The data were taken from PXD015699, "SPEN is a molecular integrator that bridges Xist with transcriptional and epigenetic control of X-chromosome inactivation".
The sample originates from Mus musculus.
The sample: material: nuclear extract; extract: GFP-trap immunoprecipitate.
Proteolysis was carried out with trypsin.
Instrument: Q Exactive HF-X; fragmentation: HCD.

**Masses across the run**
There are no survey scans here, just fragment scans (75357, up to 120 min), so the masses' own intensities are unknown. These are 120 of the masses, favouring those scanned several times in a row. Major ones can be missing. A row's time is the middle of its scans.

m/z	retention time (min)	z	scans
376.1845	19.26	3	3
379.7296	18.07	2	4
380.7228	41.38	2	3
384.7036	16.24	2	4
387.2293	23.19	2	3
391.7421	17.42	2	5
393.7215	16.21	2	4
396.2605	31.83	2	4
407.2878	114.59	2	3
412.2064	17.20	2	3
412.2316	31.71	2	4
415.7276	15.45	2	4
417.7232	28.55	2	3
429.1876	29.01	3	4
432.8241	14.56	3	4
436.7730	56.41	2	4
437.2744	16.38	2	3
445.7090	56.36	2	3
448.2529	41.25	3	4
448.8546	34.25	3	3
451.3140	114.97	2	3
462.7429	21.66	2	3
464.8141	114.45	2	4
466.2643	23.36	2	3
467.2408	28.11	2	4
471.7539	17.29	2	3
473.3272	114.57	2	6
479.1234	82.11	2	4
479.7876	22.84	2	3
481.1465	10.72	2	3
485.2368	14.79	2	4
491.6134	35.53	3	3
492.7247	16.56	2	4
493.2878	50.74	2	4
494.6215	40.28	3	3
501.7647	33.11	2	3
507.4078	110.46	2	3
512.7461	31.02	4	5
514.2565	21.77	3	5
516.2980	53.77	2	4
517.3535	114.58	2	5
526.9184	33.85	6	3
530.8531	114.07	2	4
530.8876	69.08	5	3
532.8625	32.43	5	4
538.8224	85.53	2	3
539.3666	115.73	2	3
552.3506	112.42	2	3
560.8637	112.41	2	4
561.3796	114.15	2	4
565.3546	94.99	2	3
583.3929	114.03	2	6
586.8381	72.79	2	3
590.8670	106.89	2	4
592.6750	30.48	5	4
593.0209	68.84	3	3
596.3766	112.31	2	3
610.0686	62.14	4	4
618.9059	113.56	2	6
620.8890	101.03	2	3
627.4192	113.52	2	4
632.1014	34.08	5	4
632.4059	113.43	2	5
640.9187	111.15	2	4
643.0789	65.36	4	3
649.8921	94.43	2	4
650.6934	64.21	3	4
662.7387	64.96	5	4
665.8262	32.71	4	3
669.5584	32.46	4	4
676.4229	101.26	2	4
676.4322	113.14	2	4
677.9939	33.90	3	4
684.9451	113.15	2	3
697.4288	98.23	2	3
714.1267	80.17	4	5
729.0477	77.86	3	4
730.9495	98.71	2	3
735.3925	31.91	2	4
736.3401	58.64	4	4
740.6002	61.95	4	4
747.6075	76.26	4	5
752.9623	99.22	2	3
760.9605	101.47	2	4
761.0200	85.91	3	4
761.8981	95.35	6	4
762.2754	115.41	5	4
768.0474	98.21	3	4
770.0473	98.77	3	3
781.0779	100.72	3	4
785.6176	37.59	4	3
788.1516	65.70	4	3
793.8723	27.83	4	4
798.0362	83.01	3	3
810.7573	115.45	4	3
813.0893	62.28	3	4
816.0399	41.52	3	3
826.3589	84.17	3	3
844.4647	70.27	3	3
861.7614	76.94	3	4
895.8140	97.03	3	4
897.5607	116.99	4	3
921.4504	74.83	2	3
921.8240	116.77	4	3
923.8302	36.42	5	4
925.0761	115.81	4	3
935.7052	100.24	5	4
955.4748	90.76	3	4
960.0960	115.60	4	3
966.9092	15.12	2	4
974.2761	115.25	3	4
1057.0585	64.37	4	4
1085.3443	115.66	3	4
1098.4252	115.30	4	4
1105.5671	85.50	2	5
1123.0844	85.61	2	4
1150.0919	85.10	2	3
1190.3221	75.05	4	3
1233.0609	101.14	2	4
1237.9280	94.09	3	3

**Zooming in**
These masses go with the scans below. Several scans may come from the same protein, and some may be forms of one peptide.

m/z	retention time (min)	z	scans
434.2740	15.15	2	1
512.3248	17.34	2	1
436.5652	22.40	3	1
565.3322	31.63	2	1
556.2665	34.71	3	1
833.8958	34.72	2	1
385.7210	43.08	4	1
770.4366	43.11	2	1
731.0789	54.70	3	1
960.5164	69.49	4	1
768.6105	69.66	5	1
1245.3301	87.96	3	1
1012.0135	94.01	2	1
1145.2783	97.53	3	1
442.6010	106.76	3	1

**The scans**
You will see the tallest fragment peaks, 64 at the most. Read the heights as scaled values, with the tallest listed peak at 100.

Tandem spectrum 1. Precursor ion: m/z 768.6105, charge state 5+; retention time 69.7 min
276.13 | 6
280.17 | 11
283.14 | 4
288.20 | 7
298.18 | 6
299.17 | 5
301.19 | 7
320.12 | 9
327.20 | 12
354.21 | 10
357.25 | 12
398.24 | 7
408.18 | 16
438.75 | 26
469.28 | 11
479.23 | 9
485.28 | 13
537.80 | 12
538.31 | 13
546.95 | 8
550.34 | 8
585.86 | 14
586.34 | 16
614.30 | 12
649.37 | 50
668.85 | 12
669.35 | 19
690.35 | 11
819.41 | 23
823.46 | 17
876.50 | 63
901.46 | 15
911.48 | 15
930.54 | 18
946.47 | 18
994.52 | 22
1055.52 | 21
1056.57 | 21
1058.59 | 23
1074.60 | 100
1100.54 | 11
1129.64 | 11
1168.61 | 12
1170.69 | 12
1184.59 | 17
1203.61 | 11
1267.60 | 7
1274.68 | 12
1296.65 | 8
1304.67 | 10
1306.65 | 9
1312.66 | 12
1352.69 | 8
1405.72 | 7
Explained peaks:
280.17 internal PTV-H2O
288.20 y2
298.18 internal PTV
299.17 internal VQA
327.20 b3
354.21 internal PQK
398.24 b4
438.75 y7 2+
469.28 b5
537.80 y9 2+
538.31 b6-H2O
550.34 y4
823.46 b9-H2O
876.50 y7
1074.60 y9
1304.67 y11
1405.72 y12
Top candidate: VVQAASATLPTVPQKPSQNFQIQTTEPTPTQVYIR (strong, 90%)
Protein: Transcription factor Sp2 (Sp2, Q9D2H6)

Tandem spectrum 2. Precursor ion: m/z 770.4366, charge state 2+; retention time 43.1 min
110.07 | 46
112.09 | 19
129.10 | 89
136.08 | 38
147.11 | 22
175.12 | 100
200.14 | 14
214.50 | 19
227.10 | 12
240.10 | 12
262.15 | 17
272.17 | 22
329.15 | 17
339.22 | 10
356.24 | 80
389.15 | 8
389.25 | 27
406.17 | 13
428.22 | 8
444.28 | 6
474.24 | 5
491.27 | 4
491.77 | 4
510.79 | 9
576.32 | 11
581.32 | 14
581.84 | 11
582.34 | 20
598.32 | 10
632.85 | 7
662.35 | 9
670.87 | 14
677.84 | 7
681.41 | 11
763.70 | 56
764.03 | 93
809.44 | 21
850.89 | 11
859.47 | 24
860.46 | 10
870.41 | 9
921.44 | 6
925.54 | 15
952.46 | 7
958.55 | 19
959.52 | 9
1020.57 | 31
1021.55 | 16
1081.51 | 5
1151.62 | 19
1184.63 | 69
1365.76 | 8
Explained peaks:
112.09 imm. R-NH3
175.12 y1
200.14 b2
227.10 internal PE
339.22 b3-NH3
356.24 b3
389.25 y3
576.32 b10 2+
582.34 b5
598.32 y5-NH3
632.85 b11 2+
662.35 y11-NH3 2+
670.87 y11 2+
681.41 b6
859.47 y7
925.54 b8
958.55 y8
1151.62 b10
1184.63 y10
1365.76 b12
Top candidate: AKRPEVPFPEITR (very strong, 99%)
Protein: High mobility group protein 20A (Hmg20a, Q9DC33)

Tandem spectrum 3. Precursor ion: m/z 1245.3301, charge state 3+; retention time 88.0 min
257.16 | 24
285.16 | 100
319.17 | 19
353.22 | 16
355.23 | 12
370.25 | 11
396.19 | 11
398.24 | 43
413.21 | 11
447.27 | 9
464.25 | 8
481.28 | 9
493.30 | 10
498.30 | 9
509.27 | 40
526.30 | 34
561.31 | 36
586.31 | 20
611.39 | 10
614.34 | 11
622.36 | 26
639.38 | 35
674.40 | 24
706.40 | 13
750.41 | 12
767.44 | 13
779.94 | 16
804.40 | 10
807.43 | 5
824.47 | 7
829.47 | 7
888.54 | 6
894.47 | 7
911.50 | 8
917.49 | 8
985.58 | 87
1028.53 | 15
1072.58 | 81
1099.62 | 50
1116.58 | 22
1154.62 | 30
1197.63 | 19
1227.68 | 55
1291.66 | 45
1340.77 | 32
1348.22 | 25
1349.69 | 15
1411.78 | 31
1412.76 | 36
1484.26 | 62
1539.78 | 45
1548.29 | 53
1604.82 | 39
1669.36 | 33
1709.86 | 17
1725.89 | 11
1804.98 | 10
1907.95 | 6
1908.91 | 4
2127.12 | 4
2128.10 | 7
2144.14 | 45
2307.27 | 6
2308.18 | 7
Explained peaks:
257.16 a3
285.16 b3
319.17 y3
355.23 internal ILQ
398.24 b4
447.27 y4
493.30 y9 2+
498.30 a5
509.27 b5-NH3
526.30 b5
561.31 y5
611.39 a6
614.34 y11 2+
622.36 b6-NH3
639.38 b6
674.40 y6
706.40 y13 2+
750.41 b7-NH3
767.44 b7
779.94 y14 2+
807.43 b8-NH3
824.47 b8
829.47 y15 2+
888.54 y8
894.47 b9-NH3
911.50 b9
985.58 y9
1072.58 y20 2+
1099.62 y10
1197.63 y22 2+
1227.68 y11
1291.66 y24 2+
1340.77 y12
1348.22 y25 2+
1411.78 y13
1484.26 y28 2+
1539.78 y29-NH3 2+
1548.29 y29 2+
1604.82 y30 2+
1804.98 y16
2127.12 y20-NH3
2128.10 y20-NH3 iso1
2144.14 y20
Top candidate: GNILQIQGSQLSTSYPGGQFVFAIQNPTLINKGSR (very strong, 99%)
Protein: Transcription factor Sp2 (Sp2, Q9D2H6)

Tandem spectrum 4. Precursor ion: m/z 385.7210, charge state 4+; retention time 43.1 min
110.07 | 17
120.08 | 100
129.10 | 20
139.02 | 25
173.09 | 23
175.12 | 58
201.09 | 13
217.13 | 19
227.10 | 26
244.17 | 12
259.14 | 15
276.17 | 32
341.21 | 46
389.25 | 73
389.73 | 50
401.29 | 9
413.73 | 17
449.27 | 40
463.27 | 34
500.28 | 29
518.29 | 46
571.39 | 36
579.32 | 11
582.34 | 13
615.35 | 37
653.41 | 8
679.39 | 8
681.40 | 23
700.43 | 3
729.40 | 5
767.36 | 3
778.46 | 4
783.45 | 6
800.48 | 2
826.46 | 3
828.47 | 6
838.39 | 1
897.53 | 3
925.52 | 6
Same neutral mass as scan 2, in a different charge state and at about the same time. The peaks in common include that scan's b5, b6, b8, y1 and y3.
Explained peaks:
120.08 imm. F
175.12 y1
227.10 internal PE
259.14 y2-NH3
276.17 y2
341.21 b6 2+
389.25 y3
389.73 b7 2+
463.27 b8 2+
500.28 y4-H2O
518.29 y4
582.34 b5
615.35 y5
653.41 a6
681.40 b6
778.46 b7
897.53 a8
925.52 b8
Top candidate: AKRPEVPFPEITR (very strong, 99%)
Protein: High mobility group protein 20A (Hmg20a, Q9DC33)

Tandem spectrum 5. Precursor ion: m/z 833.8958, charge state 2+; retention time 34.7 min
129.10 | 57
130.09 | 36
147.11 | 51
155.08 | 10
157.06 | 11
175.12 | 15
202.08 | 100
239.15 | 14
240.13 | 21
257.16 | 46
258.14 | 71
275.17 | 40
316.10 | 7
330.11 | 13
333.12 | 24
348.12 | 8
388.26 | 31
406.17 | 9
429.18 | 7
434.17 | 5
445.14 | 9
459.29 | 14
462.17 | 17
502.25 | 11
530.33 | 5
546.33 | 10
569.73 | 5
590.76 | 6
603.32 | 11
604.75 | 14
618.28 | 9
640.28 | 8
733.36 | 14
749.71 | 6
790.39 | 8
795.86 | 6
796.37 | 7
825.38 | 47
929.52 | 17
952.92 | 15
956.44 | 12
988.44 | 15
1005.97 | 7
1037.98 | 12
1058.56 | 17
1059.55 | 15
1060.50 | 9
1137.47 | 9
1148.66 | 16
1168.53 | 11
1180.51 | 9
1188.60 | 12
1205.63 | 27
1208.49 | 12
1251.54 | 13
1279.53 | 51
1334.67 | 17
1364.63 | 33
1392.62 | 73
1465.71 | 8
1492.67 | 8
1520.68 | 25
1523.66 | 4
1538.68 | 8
Explained peaks:
129.10 y1-H2O
130.09 y1-NH3
147.11 y1
202.08 b2
257.16 y2-H2O
258.14 y2-NH3
275.17 y2
316.10 b3-NH3
333.12 b3
388.26 y3
434.17 a4
445.14 b4-NH3
459.29 y4
462.17 b4
530.33 y5
603.32 y10 2+
604.75 b10 2+
640.28 b11 2+
733.36 y12 2+
790.39 y13 2+
825.38 precursor-NH3 2+
929.52 y8
1058.56 y9
1137.47 b9
1180.51 a10
1188.60 y10-NH3
1205.63 y10
1208.49 b10
1251.54 a11
1279.53 b11
1334.67 y11
1364.63 a12
1392.62 b12
1465.71 y12
1520.68 b13
Top candidate: SNMEFEERNAALQK (very strong, 99%)
Protein: High mobility group protein 20A (Hmg20a, Q9DC33)

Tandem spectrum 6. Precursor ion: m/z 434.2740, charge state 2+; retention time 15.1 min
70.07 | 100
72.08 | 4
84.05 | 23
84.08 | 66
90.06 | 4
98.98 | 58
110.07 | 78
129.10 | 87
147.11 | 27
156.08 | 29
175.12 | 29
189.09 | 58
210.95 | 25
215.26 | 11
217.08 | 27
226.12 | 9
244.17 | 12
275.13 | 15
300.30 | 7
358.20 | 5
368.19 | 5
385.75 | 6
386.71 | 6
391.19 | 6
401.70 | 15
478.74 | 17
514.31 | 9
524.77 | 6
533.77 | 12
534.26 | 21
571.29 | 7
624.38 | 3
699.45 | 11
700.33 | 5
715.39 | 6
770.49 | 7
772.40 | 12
Explained peaks:
70.07 imm. P
84.08 imm. K-NH3
129.10 y1-H2O
147.11 y1
226.12 b3
244.17 y2
368.19 b5
385.75 y8 2+
624.38 b7
699.45 y7
770.49 y8
Top candidate: PAGAAKKPK (strong, 90%)

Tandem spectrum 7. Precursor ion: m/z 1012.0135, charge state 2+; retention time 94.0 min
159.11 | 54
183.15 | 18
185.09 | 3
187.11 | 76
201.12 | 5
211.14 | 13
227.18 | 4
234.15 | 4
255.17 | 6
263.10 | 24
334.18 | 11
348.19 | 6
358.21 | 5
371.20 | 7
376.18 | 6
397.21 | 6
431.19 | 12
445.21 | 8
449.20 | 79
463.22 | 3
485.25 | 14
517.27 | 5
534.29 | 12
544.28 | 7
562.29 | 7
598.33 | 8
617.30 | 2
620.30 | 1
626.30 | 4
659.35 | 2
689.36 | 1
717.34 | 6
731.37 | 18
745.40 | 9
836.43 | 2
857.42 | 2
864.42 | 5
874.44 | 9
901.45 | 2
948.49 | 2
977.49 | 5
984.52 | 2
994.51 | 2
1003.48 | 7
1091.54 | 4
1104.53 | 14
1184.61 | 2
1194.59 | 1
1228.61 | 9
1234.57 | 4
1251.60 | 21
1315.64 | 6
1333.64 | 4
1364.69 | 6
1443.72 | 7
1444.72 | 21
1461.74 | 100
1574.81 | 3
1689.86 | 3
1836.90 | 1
Explained peaks:
159.11 a2
183.15 internal IP-CO
187.11 b2
211.14 internal IP
234.15 y2
263.10 internal FD
334.18 b3
358.21 internal PIF
371.20 y3
376.18 internal FDI
431.19 b4-H2O
449.20 b4
485.25 y4
534.29 a5
544.28 b5-H2O
562.29 b5
598.33 y5
617.30 y10-H2O 2+
626.30 y10 2+
659.35 b6
731.37 y12 2+
745.40 y6
836.43 y14-H2O 2+
857.42 y7-NH3
874.44 y7
1003.48 y8
1104.53 y9
1234.57 y10-NH3
1251.60 y10
1364.69 y11
1443.72 y12-H2O
1444.72 y12-NH3
1461.74 y12
1689.86 y14
1836.90 y15
Top candidate: SVFDIPIFTEEFLNHSK (very strong, 99%)
Protein: High mobility group protein 20A (Hmg20a, Q9DC33)

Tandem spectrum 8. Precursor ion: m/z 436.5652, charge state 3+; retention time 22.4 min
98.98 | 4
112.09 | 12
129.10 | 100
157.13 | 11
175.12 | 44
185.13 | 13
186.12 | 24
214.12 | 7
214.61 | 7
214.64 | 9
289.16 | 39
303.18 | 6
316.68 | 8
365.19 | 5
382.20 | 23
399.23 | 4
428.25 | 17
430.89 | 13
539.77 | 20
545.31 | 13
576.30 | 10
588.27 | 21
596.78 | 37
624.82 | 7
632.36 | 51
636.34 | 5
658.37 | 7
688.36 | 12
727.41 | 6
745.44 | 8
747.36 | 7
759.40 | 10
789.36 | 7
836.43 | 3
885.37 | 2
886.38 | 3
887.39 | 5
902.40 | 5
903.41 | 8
Explained peaks:
112.09 imm. R-NH3
175.12 y1
303.18 y2
382.20 b6 2+
430.89 precursor-NH3 3+
545.31 y4
576.30 y9 2+
747.36 y6
Top candidate: RFTRSDELQR (very strong, 99%)
Protein: Transcription factor Sp2 (Sp2, Q9D2H6) (or a close relative)

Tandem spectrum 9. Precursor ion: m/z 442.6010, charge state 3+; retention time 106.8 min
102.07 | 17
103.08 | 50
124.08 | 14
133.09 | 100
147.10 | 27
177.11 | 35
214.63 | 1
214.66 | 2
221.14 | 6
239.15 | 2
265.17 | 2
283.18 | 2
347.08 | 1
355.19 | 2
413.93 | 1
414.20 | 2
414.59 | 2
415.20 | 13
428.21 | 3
Explained peaks: no ion series assigned
Top candidate: no peptide assigned

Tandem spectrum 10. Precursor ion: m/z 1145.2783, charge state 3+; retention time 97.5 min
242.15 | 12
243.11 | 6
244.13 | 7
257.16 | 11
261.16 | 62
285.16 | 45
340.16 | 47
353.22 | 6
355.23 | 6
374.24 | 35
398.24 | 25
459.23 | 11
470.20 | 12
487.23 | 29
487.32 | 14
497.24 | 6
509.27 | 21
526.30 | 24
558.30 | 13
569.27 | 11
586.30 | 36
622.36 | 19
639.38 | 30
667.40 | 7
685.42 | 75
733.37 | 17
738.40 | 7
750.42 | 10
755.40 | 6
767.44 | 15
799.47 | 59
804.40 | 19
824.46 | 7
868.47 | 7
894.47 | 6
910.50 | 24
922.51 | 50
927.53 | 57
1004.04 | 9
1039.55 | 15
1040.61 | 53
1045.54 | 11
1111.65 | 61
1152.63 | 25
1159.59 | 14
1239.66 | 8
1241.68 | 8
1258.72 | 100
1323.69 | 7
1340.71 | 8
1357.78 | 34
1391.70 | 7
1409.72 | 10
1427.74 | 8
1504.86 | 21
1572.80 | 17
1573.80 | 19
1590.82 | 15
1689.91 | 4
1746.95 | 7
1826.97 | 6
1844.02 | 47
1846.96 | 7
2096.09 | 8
Relative to scan 3, the neutral mass is about 300.16 Da lighter. Shared peaks include that scan's b3, b4, b5, b6, b7 and b8. Shifted by that mass: that scan's y5 to 261.16 (y2 here), y6 to 374.24 (y3 here), y9 to 685.42 (y6 here), y10 to 799.47 (y7 here), y11 to 927.53 (y8 here).
Explained peaks:
242.15 internal LQ
243.11 internal QN
244.13 y2-NH3
257.16 a3
261.16 y2
285.16 b3
340.16 internal QNP
355.23 internal ILQ
374.24 y3
398.24 b4
487.23 internal PGGQF
487.32 y4
509.27 b5-NH3
526.30 b5
586.30 internal PGGQFV
622.36 b6-NH3
639.38 b6
685.42 y6
750.42 b7-NH3
767.44 b7
799.47 y7
824.46 b8
894.47 b9-NH3
910.50 y8-NH3
922.51 y17 2+
927.53 y8
1004.04 y18 2+
1039.55 b10
1040.61 y9
1111.65 y10
1152.63 b11
1239.66 b12
1241.68 y11-NH3
1258.72 y11
1323.69 b13-NH3
1340.71 b13
1357.78 y12
1409.72 b14-H2O
1427.74 b14
1504.86 y13
1572.80 b15-H2O
1573.80 b15-NH3
1590.82 b15
1746.95 y16
1826.97 y17-NH3
1844.02 y17
Top candidate: GNILQIQGSQLSTSYPGGQFVFAIQNPTLINK (very strong, 99%)
Protein: Transcription factor Sp2 (Sp2, Q9D2H6)

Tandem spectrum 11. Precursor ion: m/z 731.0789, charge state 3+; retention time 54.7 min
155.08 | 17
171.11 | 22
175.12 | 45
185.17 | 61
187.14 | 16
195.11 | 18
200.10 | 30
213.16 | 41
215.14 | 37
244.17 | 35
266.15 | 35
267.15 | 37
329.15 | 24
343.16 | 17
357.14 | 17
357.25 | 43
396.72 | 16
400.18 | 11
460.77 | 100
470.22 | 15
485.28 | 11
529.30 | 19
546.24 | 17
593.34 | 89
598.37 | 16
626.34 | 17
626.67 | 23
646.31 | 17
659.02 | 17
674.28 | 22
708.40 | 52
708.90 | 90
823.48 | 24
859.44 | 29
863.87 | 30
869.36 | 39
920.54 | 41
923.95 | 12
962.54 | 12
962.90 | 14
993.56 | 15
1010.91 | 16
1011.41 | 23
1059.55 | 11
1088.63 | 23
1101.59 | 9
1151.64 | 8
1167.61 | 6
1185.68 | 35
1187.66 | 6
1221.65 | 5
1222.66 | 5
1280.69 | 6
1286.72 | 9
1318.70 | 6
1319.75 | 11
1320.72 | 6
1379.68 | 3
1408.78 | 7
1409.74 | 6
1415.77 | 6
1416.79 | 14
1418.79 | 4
Explained peaks:
171.11 b2
266.15 internal PPA
460.77 y8 2+
593.34 y11 2+
598.37 y5
823.48 y7
920.54 y8
962.54 y19 2+
1088.63 y10
1185.68 y11
1286.72 y12
Top candidate: IGPPAVEAAVTPPAPPQPTPRK (strong, 90%)
Protein: Transcription factor Sp2 (Sp2, Q9D2H6)

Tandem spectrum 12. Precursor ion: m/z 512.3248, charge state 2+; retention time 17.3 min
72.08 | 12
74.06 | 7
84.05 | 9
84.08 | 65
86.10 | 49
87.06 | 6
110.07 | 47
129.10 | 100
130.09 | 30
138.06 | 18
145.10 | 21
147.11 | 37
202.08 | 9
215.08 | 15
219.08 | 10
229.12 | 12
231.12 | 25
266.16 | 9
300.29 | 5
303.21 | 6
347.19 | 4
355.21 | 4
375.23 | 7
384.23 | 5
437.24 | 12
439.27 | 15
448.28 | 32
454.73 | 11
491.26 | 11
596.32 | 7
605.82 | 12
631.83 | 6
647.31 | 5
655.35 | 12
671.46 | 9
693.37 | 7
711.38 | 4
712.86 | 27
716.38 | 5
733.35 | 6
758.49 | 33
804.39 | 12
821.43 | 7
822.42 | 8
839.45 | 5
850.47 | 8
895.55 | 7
Explained peaks:
84.08 imm. K-NH3
86.10 imm. L/I
110.07 imm. H
129.10 y1-H2O
130.09 y1-NH3
147.11 y1
266.16 b2
303.21 y2
439.27 b8 2+
448.28 y8 2+
671.46 y6
758.49 y7
895.55 y8
Top candidate: KHSAAILRK (very strong, 99%)
Protein: Transcription factor Sp2 (Sp2, Q9D2H6)

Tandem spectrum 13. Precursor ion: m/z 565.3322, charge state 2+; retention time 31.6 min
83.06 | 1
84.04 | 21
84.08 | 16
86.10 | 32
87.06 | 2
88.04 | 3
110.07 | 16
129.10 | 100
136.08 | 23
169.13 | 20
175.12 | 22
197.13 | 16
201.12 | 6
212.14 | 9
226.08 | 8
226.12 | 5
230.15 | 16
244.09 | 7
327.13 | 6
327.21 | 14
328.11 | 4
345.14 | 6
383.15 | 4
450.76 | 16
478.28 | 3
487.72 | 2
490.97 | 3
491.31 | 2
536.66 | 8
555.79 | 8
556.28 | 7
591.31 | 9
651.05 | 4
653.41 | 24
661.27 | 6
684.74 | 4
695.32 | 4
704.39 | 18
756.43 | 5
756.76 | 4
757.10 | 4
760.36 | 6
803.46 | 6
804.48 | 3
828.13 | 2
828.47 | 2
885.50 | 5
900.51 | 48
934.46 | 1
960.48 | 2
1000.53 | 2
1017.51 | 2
Explained peaks:
84.04 imm. E-H2O
84.08 imm. K-NH3
86.10 imm. L/I
175.12 y1
212.14 b2-H2O
230.15 b2
450.76 y8 2+
591.31 y5
704.39 y6
803.46 y7
900.51 y8
Top candidate: TKPVLSSLER (very strong, 99%)
Protein: Mediator of RNA polymerase II transcription subunit 12 (Med12, A2AGH6)

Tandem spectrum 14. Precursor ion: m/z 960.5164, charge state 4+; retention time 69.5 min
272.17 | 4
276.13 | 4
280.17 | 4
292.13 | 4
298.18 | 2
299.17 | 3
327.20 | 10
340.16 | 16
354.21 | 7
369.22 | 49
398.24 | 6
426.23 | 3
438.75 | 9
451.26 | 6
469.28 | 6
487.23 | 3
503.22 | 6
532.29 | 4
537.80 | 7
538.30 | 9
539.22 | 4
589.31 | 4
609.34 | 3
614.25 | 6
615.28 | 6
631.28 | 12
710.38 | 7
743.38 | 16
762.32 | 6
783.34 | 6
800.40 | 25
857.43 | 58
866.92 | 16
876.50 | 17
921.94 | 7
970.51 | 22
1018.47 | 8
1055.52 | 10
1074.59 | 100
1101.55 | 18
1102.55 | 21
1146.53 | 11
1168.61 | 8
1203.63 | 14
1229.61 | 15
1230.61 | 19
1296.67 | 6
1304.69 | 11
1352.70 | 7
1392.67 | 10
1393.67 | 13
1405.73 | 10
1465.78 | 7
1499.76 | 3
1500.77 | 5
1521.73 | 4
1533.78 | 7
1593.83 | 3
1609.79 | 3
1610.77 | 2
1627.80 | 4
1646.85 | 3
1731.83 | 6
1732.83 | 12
Same neutral mass as scan 1, at another charge and at about the same time. Shared peaks include scan 1's b4, b5, y7, y7 2+, y9, y9 2+, y11 and y12.
Explained peaks:
280.17 internal PTV-H2O
298.18 internal PTV
299.17 internal VQA
327.20 b3
354.21 internal PQK
398.24 b4
426.23 internal TVPQ
438.75 y7 2+
451.26 y3
469.28 b5
537.80 y9 2+
538.30 b6-H2O
609.34 b7-H2O
710.38 b8-H2O
876.50 y7
1074.59 y9
1203.63 y10
1304.69 y11
1405.73 y12
1499.76 y26 2+
1533.78 y13
1646.85 y14
Top candidate: VVQAASATLPTVPQKPSQNFQIQTTEPTPTQVYIR (strong, 90%)
Protein: Transcription factor Sp2 (Sp2, Q9D2H6)
Probably mixed in: MIQNQNAAFQPNQYQMLGGPGGYPPR, 3+, precursor 959.79. Ions: y2 272.17, y3 369.22, b4 487.23, y5 589.31, y7 743.38, y9 857.43, y10 970.51, b9 1018.47, y11 1101.55, b10 1146.53, y12 1229.61, y13 1392.67, y16 1731.83

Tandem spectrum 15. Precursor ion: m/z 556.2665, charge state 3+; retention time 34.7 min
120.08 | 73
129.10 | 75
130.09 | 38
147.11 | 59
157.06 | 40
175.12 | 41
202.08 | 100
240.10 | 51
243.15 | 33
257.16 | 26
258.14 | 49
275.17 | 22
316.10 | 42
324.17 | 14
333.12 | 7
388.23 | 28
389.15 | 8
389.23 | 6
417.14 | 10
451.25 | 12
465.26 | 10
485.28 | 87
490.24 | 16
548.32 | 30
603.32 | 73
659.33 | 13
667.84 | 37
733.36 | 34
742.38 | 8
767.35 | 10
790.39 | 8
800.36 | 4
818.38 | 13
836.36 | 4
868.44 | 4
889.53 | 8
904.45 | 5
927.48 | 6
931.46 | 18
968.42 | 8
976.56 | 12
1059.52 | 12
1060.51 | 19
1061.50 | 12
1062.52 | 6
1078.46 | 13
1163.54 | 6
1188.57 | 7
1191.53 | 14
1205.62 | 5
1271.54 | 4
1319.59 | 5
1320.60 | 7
The same neutral mass as scan 5, in a different charge state and at about the same time. The peaks in common include that scan's b2, b3, y1, y2, y10, y10 2+, y12 2+ and y13 2+.
Explained peaks:
120.08 imm. F
129.10 y1-H2O
130.09 y1-NH3
147.11 y1
202.08 b2
257.16 y2-H2O
258.14 y2-NH3
275.17 y2
316.10 b3-NH3
333.12 b3
465.26 y8 2+
603.32 y10 2+
659.33 y11-NH3 2+
667.84 y11 2+
733.36 y12 2+
790.39 y13 2+
1205.62 y10
Top candidate: SNMEFEERNAALQK (very strong, 99%)
Protein: High mobility group protein 20A (Hmg20a, Q9DC33)

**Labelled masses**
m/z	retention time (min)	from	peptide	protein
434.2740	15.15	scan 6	PAGAAKKPK	-
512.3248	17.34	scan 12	KHSAAILRK	Sp2
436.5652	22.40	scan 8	RFTRSDELQR	Sp2 (or a close relative)
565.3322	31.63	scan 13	TKPVLSSLER	Med12
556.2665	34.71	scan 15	SNMEFEERNAALQK	Hmg20a
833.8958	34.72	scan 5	SNMEFEERNAALQK	Hmg20a
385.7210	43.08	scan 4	AKRPEVPFPEITR	Hmg20a
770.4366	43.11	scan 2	AKRPEVPFPEITR	Hmg20a
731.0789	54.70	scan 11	IGPPAVEAAVTPPAPPQPTPRK	Sp2
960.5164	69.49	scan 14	VVQAASATLPTVPQKPSQNFQIQTTEPTPTQVYIR	Sp2
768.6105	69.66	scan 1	VVQAASATLPTVPQKPSQNFQIQTTEPTPTQVYIR	Sp2
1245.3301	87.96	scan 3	GNILQIQGSQLSTSYPGGQFVFAIQNPTLINKGSR	Sp2
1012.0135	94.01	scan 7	SVFDIPIFTEEFLNHSK	Hmg20a
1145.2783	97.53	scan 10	GNILQIQGSQLSTSYPGGQFVFAIQNPTLINK	Sp2
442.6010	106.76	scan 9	not assigned	-

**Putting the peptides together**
- Scans 1, 3, 8, 10, 11, 12 and 14: 6 peptides of Transcription factor Sp2 (Sp2, Q9D2H6). These scans cover residues 45-66, 91-125, 322-356, 399-407 and 564-573 of its 612 residues. 1 of the peptides could also come from a close relative.
- Scans 2, 4, 5, 7 and 15: 3 peptides of High mobility group protein 20A (Hmg20a, Q9DC33). These scans cover residues 122-134, 213-229 and 241-254 of its 346 residues.